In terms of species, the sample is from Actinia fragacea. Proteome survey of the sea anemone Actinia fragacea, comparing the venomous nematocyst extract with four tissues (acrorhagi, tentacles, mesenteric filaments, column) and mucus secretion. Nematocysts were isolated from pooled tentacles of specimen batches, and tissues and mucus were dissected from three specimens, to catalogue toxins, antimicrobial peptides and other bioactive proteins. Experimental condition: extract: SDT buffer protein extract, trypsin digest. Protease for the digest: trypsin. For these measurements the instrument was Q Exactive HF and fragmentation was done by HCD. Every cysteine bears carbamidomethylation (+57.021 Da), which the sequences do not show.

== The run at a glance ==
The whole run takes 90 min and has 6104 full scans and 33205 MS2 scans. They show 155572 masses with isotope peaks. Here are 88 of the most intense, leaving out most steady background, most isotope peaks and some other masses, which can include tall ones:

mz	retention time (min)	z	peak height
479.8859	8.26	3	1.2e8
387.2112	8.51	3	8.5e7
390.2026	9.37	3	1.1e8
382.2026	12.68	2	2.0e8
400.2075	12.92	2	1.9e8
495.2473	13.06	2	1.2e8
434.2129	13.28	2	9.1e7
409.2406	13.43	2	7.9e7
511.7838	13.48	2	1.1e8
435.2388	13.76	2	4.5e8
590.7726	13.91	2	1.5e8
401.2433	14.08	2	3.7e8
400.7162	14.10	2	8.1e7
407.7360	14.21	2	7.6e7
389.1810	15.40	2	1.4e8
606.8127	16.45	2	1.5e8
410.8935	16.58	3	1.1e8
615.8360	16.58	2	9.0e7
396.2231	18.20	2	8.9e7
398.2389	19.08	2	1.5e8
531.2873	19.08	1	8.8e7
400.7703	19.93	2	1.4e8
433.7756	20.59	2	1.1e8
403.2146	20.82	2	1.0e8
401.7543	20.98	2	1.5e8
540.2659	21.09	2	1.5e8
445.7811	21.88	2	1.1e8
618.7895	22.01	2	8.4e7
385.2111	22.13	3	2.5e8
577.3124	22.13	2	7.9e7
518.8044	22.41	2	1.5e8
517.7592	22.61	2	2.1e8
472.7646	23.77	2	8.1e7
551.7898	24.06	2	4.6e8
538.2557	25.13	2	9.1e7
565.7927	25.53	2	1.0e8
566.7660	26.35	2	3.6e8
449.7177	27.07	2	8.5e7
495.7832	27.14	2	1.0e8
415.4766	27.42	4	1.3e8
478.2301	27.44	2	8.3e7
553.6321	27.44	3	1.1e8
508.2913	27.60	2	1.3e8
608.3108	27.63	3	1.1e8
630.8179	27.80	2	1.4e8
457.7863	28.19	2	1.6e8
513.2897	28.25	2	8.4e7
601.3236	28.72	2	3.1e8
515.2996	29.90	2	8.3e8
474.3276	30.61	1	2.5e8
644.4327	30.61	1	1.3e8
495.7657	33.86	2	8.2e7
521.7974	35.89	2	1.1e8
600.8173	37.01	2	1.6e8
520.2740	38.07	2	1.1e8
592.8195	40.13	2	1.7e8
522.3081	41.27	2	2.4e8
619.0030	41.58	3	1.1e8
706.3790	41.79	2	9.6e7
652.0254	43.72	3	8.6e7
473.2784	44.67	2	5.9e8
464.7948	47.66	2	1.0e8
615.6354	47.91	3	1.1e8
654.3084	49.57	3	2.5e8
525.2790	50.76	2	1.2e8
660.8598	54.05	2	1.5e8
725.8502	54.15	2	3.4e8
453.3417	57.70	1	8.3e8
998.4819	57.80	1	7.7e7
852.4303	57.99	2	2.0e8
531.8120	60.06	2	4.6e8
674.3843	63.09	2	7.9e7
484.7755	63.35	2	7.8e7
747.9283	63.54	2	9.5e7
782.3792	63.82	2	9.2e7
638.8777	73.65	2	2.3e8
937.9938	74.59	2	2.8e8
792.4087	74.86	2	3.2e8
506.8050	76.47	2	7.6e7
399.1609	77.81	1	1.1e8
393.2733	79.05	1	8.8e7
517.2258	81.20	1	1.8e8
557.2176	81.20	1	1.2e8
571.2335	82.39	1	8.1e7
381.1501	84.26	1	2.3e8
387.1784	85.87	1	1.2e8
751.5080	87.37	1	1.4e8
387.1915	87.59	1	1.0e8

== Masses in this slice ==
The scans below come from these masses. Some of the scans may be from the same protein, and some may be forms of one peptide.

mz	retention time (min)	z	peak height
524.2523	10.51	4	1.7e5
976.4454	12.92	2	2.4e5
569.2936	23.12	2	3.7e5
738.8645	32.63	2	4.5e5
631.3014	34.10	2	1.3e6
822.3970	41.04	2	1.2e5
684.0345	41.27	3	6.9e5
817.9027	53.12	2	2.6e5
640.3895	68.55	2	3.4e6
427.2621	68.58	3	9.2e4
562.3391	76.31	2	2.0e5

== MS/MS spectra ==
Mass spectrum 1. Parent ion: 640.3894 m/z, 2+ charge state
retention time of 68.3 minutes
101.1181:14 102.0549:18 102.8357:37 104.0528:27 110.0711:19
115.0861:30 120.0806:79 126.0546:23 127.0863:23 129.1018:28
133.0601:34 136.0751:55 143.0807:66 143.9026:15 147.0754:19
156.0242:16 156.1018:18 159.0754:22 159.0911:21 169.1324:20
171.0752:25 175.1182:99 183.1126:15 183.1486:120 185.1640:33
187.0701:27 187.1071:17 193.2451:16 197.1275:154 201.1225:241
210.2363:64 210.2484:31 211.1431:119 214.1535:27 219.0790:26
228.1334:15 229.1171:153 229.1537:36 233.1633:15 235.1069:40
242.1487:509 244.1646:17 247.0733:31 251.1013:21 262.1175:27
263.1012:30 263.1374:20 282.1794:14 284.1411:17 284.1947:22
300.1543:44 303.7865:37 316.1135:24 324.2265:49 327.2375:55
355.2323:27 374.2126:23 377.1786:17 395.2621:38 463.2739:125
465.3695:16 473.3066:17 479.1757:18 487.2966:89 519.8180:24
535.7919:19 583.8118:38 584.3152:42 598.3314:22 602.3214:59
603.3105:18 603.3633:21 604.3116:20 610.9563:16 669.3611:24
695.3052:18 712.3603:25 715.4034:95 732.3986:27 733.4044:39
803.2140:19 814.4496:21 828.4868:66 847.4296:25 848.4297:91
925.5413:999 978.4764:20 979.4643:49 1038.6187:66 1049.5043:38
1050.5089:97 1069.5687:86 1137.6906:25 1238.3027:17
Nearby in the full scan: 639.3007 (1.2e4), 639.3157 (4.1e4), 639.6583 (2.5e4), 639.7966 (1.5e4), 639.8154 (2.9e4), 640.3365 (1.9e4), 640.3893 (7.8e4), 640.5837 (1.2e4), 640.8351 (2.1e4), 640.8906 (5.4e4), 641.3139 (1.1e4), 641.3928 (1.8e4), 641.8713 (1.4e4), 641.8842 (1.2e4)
Candidate: AAVIPLLDLAQR
Chance of being right: 99%
From: NADH dehydrogenase [ubiquinone] flavoprotein 2, mitochondrial-like (LOC116296620, A0A6P8HZ06, Actinia tenebrosa)
Annotated peaks: a2 at 115.0861, b2 at 143.0807, y1 at 175.1182, internal IP-CO at 183.1486, internal LD-CO at 201.1225, internal IP at 211.1431, a3 at 214.1535, internal LD at 229.1171, b3 at 242.1487, internal AVI at 284.1947, internal DLA at 300.1543, internal IPL at 324.2265, a4 at 327.2375, b4 at 355.2323, y3 at 374.2126, y8²⁺ at 463.2739, y4 at 487.2966, y9²⁺ at 519.8180, y5-H2O at 584.3152, y5 at 602.3214, y6 at 715.4034, y7 at 828.4868, y8 at 925.5413, y9 at 1038.6187, y10 at 1137.6906

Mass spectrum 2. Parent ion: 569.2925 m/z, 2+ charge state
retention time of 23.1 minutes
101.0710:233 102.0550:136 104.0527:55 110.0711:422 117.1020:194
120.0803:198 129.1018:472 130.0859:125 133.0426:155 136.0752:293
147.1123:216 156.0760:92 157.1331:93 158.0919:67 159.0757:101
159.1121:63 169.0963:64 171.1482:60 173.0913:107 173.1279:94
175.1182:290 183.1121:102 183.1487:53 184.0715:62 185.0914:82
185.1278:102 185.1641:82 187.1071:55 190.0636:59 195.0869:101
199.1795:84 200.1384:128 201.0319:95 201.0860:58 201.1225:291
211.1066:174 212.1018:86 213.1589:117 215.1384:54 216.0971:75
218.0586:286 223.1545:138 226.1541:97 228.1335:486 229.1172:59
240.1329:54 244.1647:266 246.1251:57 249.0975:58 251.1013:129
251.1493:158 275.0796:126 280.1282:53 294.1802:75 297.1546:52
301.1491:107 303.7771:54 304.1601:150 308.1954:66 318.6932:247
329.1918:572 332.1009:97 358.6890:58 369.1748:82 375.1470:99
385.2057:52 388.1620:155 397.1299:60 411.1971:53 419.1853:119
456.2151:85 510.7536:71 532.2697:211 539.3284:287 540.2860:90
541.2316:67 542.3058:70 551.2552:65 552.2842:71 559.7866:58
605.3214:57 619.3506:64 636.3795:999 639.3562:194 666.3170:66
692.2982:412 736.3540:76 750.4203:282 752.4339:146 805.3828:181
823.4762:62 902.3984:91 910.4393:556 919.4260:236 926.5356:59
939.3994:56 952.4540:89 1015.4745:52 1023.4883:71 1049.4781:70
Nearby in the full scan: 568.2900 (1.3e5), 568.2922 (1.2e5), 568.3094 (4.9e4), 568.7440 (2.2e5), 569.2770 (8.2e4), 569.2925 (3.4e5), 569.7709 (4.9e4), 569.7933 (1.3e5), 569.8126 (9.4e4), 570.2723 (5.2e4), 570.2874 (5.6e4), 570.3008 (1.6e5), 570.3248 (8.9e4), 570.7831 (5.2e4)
Candidate: VQCNPPIPGR
Chance of being right: 99%
From: Uncharacterized protein LOC116298959 (LOC116298959, A0A6P8I826, Actinia tenebrosa)
Annotated peaks: imm Q at 101.0710, imm C(cam) at 133.0426, y1-NH3 at 158.0919, y1 at 175.1182, a2 at 200.1384, b2-NH3 at 211.1066, b2 at 228.1335, internal PPI at 308.1954, y6²⁺ at 318.6932, y3 at 329.1918, b3 at 388.1620, y5 at 539.3284, y6-NH3 at 619.3506, y6 at 636.3795, y7 at 750.4203

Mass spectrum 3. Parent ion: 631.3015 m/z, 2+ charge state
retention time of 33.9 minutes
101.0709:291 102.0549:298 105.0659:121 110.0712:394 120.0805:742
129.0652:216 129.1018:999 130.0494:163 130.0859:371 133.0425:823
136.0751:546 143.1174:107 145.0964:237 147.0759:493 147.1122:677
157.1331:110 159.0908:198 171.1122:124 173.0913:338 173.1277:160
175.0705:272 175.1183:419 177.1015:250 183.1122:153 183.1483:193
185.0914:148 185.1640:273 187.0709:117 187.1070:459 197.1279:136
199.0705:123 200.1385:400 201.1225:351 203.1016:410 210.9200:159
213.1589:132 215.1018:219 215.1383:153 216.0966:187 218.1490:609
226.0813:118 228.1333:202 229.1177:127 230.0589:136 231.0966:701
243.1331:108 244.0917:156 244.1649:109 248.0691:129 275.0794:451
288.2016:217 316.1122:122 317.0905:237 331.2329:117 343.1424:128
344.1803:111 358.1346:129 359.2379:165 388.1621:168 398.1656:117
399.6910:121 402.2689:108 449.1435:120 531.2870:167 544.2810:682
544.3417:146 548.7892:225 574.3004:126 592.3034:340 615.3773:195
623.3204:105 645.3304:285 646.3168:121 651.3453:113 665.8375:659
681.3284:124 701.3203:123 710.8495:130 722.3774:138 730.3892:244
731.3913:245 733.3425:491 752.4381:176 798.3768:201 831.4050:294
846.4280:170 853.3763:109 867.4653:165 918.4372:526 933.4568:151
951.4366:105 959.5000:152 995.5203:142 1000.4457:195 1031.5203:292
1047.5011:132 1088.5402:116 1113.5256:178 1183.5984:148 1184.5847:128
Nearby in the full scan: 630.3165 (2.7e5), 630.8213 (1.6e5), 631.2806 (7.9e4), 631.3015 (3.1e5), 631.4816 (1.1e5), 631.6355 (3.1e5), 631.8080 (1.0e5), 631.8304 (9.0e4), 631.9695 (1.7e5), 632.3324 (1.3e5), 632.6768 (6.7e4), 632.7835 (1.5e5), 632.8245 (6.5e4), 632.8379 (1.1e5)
Candidate: DVNSLSDGDLAR
Chance of being right: 90%
From: Lamina-associated polypeptide 2-like isoform X1 (LOC116301086, A0A6P8IGT1, Actinia tenebrosa)
Annotated peaks: y1 at 175.1183, a2 at 187.1070, b2 at 215.1018, y3 at 359.2379, b4-H2O at 398.1656, y5 at 531.2870, y6 at 646.3168, y7 at 733.3425, y8 at 846.4280, y9 at 933.4568, y10 at 1047.5011

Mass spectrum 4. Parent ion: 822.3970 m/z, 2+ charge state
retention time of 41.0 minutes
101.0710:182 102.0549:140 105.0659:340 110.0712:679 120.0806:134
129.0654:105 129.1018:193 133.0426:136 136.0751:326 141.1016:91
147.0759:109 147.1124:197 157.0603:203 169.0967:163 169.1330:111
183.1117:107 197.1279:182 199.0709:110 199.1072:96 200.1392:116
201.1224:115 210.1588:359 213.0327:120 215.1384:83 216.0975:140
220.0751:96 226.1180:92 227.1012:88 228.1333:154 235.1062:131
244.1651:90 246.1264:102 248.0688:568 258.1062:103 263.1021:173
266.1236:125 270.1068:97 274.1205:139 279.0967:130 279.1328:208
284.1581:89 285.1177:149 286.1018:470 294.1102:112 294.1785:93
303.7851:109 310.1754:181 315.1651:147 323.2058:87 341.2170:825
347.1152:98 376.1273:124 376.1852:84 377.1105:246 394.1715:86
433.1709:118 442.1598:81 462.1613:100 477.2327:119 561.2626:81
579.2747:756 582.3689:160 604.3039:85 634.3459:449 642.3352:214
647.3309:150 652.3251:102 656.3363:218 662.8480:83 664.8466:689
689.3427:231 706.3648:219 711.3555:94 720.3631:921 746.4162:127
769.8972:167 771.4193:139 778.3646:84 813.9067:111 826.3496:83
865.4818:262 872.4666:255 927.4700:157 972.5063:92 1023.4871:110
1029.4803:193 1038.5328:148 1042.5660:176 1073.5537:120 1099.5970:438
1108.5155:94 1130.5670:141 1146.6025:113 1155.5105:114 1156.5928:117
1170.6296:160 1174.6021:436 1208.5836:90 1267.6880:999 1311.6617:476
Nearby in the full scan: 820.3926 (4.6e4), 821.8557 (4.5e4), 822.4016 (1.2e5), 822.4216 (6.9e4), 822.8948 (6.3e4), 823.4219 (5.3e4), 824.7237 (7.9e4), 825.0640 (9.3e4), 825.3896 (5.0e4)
Candidate: SCEPAGGLTSLTEPPK
Chance of being right: 99%
From: NADH dehydrogenase [ubiquinone] flavoprotein 2, mitochondrial-like (LOC116296620, A0A6P8HZ06, Actinia tenebrosa)
Annotated peaks: imm E at 102.0549, y1-H2O at 129.1018, imm C(cam) at 133.0426, y1 at 147.1124, a2 at 220.0751, internal PAG at 226.1180, internal GGL at 228.1333, y2 at 244.1651, b2 at 248.0688, y3-H2O at 323.2058, y3 at 341.2170, b3 at 377.1105, y13²⁺ at 634.3459, y7 at 771.4193, y8 at 872.4666, y10 at 1042.5660, y11 at 1099.5970, y12 at 1170.6296, y13 at 1267.6880

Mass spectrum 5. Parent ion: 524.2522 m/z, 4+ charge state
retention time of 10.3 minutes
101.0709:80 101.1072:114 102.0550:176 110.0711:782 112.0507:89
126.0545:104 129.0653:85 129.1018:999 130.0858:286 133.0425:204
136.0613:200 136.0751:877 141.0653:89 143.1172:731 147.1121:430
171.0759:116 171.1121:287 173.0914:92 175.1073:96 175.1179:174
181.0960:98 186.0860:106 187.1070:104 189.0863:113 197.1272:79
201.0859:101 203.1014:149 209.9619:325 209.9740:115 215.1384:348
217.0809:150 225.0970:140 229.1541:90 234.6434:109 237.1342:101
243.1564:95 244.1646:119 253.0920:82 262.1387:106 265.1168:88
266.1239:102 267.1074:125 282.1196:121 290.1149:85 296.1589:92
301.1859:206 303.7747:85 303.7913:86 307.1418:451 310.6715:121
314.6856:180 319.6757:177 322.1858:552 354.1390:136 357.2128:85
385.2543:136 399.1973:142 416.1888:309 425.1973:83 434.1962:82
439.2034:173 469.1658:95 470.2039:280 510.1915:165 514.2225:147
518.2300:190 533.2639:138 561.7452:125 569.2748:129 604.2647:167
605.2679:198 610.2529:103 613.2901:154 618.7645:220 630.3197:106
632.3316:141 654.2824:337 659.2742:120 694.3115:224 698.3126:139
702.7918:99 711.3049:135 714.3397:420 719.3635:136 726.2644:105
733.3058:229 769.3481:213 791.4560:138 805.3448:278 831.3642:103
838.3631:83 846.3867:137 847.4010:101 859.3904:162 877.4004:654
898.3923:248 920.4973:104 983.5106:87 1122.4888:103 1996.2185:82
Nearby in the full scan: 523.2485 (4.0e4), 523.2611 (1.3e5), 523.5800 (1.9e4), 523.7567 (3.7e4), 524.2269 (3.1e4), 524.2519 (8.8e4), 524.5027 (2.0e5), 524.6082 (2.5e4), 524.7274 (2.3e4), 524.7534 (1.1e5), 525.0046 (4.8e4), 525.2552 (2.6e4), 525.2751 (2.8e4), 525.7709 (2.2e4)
Candidate: KKLDSTNANSHEGE[+14.0157]VYCK
Chance of being right: 75%
Other possibilities: KKLDSTNANSHE[+14.0157]GEVYCK, probability 5%; another sequence or form, probability 20%
Localization is not certain.
From: Cysteine and glycine-rich protein 1-like (LOC116306377, A0A6P8IYN5, Actinia tenebrosa), if the peptide is right
Annotated peaks, assuming the first: a1 at 101.1072, imm E at 102.0550, imm H at 110.0711, b2²⁺ at 129.1018, y1-NH3 at 130.0858, imm C(cam) at 133.0425, imm Y at 136.0751, y1 at 147.1121, b4-NH3²⁺ at 234.6434, b4²⁺ at 243.1564, y2-NH3 at 290.1149, y2 at 307.1418, internal SHE at 354.1390, internal KLD at 357.2128, y3 at 470.2039, y8²⁺ at 518.2300, y9²⁺ at 561.7452, y4 at 569.2748, y10-NH3²⁺ at 610.2529, y10²⁺ at 618.7645, y11²⁺ at 654.2824, y12-NH3²⁺ at 702.7918, y12²⁺ at 711.3049, y6 at 769.3481, y14²⁺ at 805.3448, y7 at 898.3923, y9 at 1122.4888

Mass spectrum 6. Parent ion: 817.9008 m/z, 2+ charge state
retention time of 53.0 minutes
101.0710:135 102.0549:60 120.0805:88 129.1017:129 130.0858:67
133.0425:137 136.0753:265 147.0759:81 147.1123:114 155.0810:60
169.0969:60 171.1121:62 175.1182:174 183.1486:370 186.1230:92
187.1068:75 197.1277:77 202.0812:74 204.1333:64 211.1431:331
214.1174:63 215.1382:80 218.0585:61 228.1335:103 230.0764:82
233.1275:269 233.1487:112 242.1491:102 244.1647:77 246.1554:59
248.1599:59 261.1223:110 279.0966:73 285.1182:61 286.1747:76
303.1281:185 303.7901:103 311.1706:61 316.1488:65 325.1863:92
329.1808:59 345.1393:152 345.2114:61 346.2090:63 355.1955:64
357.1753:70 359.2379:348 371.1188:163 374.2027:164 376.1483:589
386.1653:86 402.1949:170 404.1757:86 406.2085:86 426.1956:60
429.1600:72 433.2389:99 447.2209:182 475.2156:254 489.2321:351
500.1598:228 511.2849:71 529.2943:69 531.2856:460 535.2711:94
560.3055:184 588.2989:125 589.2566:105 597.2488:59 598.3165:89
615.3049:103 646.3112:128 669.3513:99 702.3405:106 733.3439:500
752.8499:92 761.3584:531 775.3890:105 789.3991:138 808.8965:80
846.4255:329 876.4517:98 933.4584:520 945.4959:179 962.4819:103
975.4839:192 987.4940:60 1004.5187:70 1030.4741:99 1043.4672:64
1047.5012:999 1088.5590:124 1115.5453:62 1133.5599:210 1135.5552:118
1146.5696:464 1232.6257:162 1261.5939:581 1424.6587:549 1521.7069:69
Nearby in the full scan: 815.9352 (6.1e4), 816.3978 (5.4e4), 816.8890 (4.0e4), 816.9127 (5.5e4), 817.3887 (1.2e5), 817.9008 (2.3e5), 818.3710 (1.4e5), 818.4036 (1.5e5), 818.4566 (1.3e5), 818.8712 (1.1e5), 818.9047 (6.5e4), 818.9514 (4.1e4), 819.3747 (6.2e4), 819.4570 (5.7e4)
Relative to scan 3, this peptide measures about 373.20 Da heavier. The peaks in common include that scan's y1, y3, y5, y6, y7, y8, y9 and y10. Shifted by that mass: that scan's b2 to 588.2989 (b5 here).
Candidate: LPYDVNSLSDGDLAR
Chance of being right: 99%
From: Lamina-associated polypeptide 2-like isoform X1 (LOC116301086, A0A6P8IGT1, Actinia tenebrosa)
Annotated peaks: imm Y at 136.0753, y1 at 175.1182, a2 at 183.1486, internal VN-CO at 186.1230, internal NS at 202.0812, b2 at 211.1431, internal VN at 214.1174, internal PY-CO at 233.1275, y2 at 246.1554, internal PY at 261.1223, internal YD at 279.0966, internal LSD at 316.1488, a3 at 346.2090, internal GDLA at 357.1753, y3 at 359.2379, b3 at 374.2027, internal PYD at 376.1483, internal NSLS at 402.1949, internal PYDV at 475.2156, b4 at 489.2321, y5 at 531.2856, a5 at 560.3055, b5 at 588.2989, internal PYDVN at 589.2566, y6 at 646.3112, b6 at 702.3405, y7 at 733.3439, y14-NH3²⁺ at 752.8499, y14²⁺ at 761.3584, precursor-H2O²⁺ at 808.8965, y8 at 846.4255, y9 at 933.4584, y10-NH3 at 1030.4741, y10 at 1047.5012, y11 at 1146.5696, y12 at 1261.5939, y13 at 1424.6587, y14 at 1521.7069

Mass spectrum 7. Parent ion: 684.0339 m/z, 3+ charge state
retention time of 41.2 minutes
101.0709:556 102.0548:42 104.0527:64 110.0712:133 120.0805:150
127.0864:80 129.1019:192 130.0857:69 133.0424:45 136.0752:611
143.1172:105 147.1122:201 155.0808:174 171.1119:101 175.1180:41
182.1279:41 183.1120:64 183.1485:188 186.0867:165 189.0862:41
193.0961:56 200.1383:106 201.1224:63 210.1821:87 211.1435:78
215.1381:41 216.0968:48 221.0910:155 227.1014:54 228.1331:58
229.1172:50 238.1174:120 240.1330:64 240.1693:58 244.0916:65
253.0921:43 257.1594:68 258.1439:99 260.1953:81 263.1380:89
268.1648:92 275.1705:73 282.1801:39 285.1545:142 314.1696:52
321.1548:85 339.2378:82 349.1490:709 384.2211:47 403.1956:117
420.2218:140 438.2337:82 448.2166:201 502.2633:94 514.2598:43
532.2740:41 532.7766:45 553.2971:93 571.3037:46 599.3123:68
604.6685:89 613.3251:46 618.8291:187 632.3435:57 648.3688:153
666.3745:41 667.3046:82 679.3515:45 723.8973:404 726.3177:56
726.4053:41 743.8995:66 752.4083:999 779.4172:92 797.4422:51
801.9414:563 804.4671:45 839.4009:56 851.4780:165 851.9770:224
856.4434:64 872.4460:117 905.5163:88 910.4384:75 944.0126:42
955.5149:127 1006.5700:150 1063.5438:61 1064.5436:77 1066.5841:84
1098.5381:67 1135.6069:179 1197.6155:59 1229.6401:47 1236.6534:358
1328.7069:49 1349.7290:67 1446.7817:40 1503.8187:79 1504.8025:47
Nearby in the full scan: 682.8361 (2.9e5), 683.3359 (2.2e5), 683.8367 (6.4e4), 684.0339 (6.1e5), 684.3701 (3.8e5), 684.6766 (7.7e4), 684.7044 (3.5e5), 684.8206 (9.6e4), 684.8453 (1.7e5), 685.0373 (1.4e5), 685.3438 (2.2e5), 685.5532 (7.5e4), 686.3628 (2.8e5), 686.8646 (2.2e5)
Candidate: YGQVVGPITETTRPLYQK
Chance of being right: 99%
From: Lamina-associated polypeptide 2-like isoform X1 (LOC116301086, A0A6P8IGT1, Actinia tenebrosa)
Annotated peaks: imm Q at 101.0709, imm E at 102.0548, internal GP-CO at 127.0864, y1-H2O at 129.1019, y1-NH3 at 130.0857, imm Y at 136.0752, y1 at 147.1122, internal GP at 155.0808, internal PI-CO at 183.1485, internal GQ at 186.0867, a2 at 193.0961, internal QV-CO at 200.1383, internal PI at 211.1435, internal IT at 215.1381, b2 at 221.0910, internal QV at 228.1331, y2-H2O at 257.1594, y2-NH3 at 258.1439, internal GPI at 268.1648, y2 at 275.1705, internal GQV at 285.1545, a3 at 321.1548, b3 at 349.1490, internal GQVV at 384.2211, y3-H2O at 420.2218, y3 at 438.2337, b4 at 448.2166, internal PLYQ at 502.2633, y10²⁺ at 618.8291, y5 at 648.3688, y12²⁺ at 723.8973, y13-NH3²⁺ at 743.8995, y13²⁺ at 752.4083, y14²⁺ at 801.9414, y6 at 804.4671, y15²⁺ at 851.4780, y15²⁺ isotope at 851.9770, y7 at 905.5163, y17²⁺ at 944.0126, y8 at 1006.5700, y9 at 1135.6069, y10 at 1236.6534, y11 at 1349.7290, y12 at 1446.7817, y13 at 1503.8187

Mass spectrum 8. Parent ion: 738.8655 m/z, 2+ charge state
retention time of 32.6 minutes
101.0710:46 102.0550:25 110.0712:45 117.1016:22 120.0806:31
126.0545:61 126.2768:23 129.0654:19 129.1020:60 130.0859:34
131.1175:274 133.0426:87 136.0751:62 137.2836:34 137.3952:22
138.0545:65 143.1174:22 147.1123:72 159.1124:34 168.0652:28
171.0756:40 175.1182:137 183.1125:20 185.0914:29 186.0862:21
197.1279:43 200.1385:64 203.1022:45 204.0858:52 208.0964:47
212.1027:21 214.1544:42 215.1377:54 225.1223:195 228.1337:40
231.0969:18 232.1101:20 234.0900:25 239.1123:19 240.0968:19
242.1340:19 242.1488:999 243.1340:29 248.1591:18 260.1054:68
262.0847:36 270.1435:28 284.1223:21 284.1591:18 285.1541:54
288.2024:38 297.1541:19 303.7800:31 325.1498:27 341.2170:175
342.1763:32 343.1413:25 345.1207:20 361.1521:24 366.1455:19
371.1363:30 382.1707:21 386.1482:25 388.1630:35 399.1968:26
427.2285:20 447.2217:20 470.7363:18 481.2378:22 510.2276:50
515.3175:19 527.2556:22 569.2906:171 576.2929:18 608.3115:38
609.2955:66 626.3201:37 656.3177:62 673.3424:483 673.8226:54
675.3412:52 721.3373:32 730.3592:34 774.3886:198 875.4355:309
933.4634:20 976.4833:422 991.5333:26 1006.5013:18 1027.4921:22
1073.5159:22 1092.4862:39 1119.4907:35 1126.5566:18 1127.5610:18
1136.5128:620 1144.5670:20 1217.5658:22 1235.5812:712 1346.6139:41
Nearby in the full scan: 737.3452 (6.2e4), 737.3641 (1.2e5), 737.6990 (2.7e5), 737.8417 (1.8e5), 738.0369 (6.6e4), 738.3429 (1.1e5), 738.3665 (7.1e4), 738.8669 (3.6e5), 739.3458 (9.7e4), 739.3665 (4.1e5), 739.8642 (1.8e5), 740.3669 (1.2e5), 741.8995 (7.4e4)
Candidate: IQVCTTTPCQLR
Chance of being right: 99%
From: NADH dehydrogenase [ubiquinone] flavoprotein 2, mitochondrial-like (LOC116296620, A0A6P8HZ06, Actinia tenebrosa)
Annotated peaks: imm Q at 101.0710, imm C(cam) at 133.0426, y1 at 175.1182, internal TT-H2O at 185.0914, internal QV-CO at 200.1385, internal TT at 203.1022, a2 at 214.1544, b2-NH3 at 225.1223, internal QV at 228.1337, internal VC-CO at 232.1101, internal CT-CO at 234.0900, b2 at 242.1488, internal VC at 260.1054, internal CT at 262.0847, y2 at 288.2024, b3 at 341.2170, internal VCT-H2O at 343.1413, internal VCT at 361.1521, internal PCQ at 386.1482, internal QVC at 388.1630, y4 at 576.2929, y10-H2O²⁺ at 609.2955, y5-NH3 at 656.3177, y5 at 673.3424, precursor-NH3²⁺ at 730.3592, y6 at 774.3886, y7 at 875.4355, y8 at 976.4833, y9-NH3 at 1119.4907, y9 at 1136.5128, y10-H2O at 1217.5658, y10 at 1235.5812, y11-NH3 at 1346.6139

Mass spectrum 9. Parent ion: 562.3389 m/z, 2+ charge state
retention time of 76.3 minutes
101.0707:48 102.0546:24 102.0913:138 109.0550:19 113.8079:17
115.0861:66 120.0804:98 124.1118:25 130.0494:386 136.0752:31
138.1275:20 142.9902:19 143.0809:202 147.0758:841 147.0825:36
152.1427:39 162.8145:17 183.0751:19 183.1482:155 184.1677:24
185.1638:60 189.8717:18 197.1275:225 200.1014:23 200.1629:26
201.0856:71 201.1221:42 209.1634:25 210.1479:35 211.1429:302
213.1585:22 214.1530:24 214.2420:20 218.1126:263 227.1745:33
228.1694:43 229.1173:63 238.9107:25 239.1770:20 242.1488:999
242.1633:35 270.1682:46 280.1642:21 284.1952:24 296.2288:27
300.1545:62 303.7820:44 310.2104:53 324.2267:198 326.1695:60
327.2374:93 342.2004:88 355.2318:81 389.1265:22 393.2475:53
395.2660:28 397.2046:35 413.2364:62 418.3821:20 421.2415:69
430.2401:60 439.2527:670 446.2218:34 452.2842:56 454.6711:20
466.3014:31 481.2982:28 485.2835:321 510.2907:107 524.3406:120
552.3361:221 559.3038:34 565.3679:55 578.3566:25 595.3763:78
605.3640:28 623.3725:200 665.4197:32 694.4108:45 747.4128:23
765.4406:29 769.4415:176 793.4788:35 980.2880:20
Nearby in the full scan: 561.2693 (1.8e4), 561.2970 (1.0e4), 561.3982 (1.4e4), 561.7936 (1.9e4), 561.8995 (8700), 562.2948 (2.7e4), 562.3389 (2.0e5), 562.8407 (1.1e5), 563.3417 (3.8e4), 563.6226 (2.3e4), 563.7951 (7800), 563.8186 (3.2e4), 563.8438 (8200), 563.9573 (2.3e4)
Compared with scan 1, the neutral mass is about 156.10 Da lighter. Shared peaks include that scan's b2, b3 and b4. Shifted by that mass: scan 1's y3 to 218.1126 (y2 here), y5 to 446.2218 (y4 here), y6 to 559.3038 (y5 here), y8 to 769.4415 (y7 here).
Candidate: AAVIPLLDLAQ
Chance of being right: 99%
From: NADH dehydrogenase [ubiquinone] flavoprotein 2, mitochondrial-like (LOC116296620, A0A6P8HZ06, Actinia tenebrosa)
Annotated peaks: imm Q at 101.0707, a2 at 115.0861, y1-NH3 at 130.0494, b2 at 143.0809, y1 at 147.0758, internal IP-CO at 183.1482, internal VI-CO at 185.1638, y2-H2O at 200.1014, y2-NH3 at 201.0856, internal LD-CO at 201.1221, internal IP at 211.1429, internal VI at 213.1585, a3 at 214.1530, y2 at 218.1126, internal LL at 227.1745, internal LD at 229.1173, b3 at 242.1488, internal AVI at 284.1952, internal DLA at 300.1545, internal VIP at 310.2104, internal IPL at 324.2267, a4 at 327.2374, internal LLD at 342.2004, b4 at 355.2318, internal LDLA at 413.2364, internal PLLD at 439.2527, y4 at 446.2218, b5 at 452.2842, internal PLLDL at 552.3361, y5 at 559.3038, b6 at 565.3679, internal PLLDLA at 623.3725, y7 at 769.4415, b8 at 793.4788

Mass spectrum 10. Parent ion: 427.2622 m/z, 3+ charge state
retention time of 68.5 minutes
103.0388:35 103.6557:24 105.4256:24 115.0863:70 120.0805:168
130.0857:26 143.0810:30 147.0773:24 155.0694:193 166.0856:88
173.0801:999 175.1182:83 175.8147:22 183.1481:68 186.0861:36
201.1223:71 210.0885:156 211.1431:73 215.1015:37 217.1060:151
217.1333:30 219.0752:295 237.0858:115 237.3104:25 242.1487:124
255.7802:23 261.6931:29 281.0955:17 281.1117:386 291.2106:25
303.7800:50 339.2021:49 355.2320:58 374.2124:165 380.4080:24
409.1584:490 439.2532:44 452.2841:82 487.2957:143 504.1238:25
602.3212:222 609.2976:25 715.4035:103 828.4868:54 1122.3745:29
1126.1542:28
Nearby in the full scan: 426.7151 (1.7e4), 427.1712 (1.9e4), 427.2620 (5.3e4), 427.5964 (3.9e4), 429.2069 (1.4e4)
The same neutral mass as scan 1, at another charge and at about the same time. The peaks in common include that scan's b3, b4, y1, y3, y4, y5, y6 and y7.
Candidate: AAVIPLLDLAQR
Chance of being right: 99%
From: NADH dehydrogenase [ubiquinone] flavoprotein 2, mitochondrial-like (LOC116296620, A0A6P8HZ06, Actinia tenebrosa)
Annotated peaks: a2 at 115.0863, b2 at 143.0810, y1 at 175.1182, b3 at 242.1487, b4 at 355.2320, y3 at 374.2124, internal PLLD at 439.2532, b5 at 452.2841, y4 at 487.2957, y5 at 602.3212, y6 at 715.4035, y7 at 828.4868

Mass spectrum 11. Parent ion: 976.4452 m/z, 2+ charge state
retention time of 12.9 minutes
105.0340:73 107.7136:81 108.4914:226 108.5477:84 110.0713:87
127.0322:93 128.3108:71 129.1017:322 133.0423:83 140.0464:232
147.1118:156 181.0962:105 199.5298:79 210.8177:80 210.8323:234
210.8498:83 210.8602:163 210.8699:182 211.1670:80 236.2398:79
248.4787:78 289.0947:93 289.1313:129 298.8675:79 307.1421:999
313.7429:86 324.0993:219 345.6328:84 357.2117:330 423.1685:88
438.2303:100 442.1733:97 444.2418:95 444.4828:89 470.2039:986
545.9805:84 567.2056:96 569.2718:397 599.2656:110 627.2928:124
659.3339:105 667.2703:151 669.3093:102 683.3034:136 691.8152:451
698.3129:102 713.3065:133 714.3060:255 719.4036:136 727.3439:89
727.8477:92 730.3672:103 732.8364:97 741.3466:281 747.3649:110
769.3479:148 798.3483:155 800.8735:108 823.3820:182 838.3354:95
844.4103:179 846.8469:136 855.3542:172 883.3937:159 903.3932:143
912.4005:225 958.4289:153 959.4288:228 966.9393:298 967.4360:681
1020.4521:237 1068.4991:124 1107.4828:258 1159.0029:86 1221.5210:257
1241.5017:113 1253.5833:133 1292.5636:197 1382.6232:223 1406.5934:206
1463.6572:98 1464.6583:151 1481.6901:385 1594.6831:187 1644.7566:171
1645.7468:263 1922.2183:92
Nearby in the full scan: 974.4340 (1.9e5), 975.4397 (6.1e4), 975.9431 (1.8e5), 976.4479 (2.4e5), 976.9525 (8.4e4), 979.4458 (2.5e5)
Candidate: KLDSTNANSHEGEVYCK
Chance of being right: 99%
From: Cysteine and glycine-rich protein 1-like (LOC116306377, A0A6P8IYN5, Actinia tenebrosa)
Annotated peaks: imm H at 110.0713, y1-H2O at 129.1017, imm C(cam) at 133.0423, y1 at 147.1118, y2-H2O at 289.1313, y2 at 307.1421, b3 at 357.2117, internal VYC at 423.1685, b4 at 444.2418, y3 at 470.2039, y4 at 569.2718, b6 at 659.3339, b13-H2O²⁺ at 683.3034, y5 at 698.3129, b7 at 730.3672, b14-H2O²⁺ at 732.8364, y14²⁺ at 798.3483, b15²⁺ at 823.3820, b8 at 844.4103, y15-H2O²⁺ at 846.8469, b16²⁺ at 903.3932, y16²⁺ at 912.4005, precursor-H2O²⁺ at 967.4360, b10 at 1068.4991, b14-H2O at 1464.6583, b15 at 1645.7468

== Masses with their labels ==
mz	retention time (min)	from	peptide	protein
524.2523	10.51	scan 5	KKLDSTNANSHEGE[+14.0157]VYCK (uncertain)	Cysteine and glycine-rich protein 1-like (A0A6P8IYN5), if the peptide is right
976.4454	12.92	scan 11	KLDSTNANSHEGEVYCK	Cysteine and glycine-rich protein 1-like (A0A6P8IYN5)
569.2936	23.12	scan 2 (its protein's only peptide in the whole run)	VQCNPPIPGR	Uncharacterized protein LOC116298959 (A0A6P8I826) (rests on one peptide)
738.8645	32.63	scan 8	IQVCTTTPCQLR	NADH dehydrogenase [ubiquinone] flavoprotein 2, mitochondrial-like (A0A6P8HZ06)
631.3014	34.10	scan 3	DVNSLSDGDLAR	Lamina-associated polypeptide 2-like isoform X1 (A0A6P8IGT1)
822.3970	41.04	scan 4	SCEPAGGLTSLTEPPK	NADH dehydrogenase [ubiquinone] flavoprotein 2, mitochondrial-like (A0A6P8HZ06)
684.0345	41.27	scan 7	YGQVVGPITETTRPLYQK	Lamina-associated polypeptide 2-like isoform X1 (A0A6P8IGT1)
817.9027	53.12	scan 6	LPYDVNSLSDGDLAR	Lamina-associated polypeptide 2-like isoform X1 (A0A6P8IGT1)
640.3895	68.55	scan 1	AAVIPLLDLAQR	NADH dehydrogenase [ubiquinone] flavoprotein 2, mitochondrial-like (A0A6P8HZ06)
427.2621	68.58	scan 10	AAVIPLLDLAQR	NADH dehydrogenase [ubiquinone] flavoprotein 2, mitochondrial-like (A0A6P8HZ06)
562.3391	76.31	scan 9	AAVIPLLDLAQ	NADH dehydrogenase [ubiquinone] flavoprotein 2, mitochondrial-like (A0A6P8HZ06)

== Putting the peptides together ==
- Scans 1, 4, 8, 9 and 10: 4 peptides of NADH dehydrogenase [ubiquinone] flavoprotein 2, mitochondrial-like (LOC116296620, A0A6P8HZ06, Actinia tenebrosa). These scans cover residues 87-98, 142-153 and 234-249 of its 259 residues.
- Scans 3, 6 and 7: 3 peptides of Lamina-associated polypeptide 2-like isoform X1 (LOC116301086, A0A6P8IGT1, Actinia tenebrosa). These scans cover residues 90-104 and 109-126 of its 306 residues.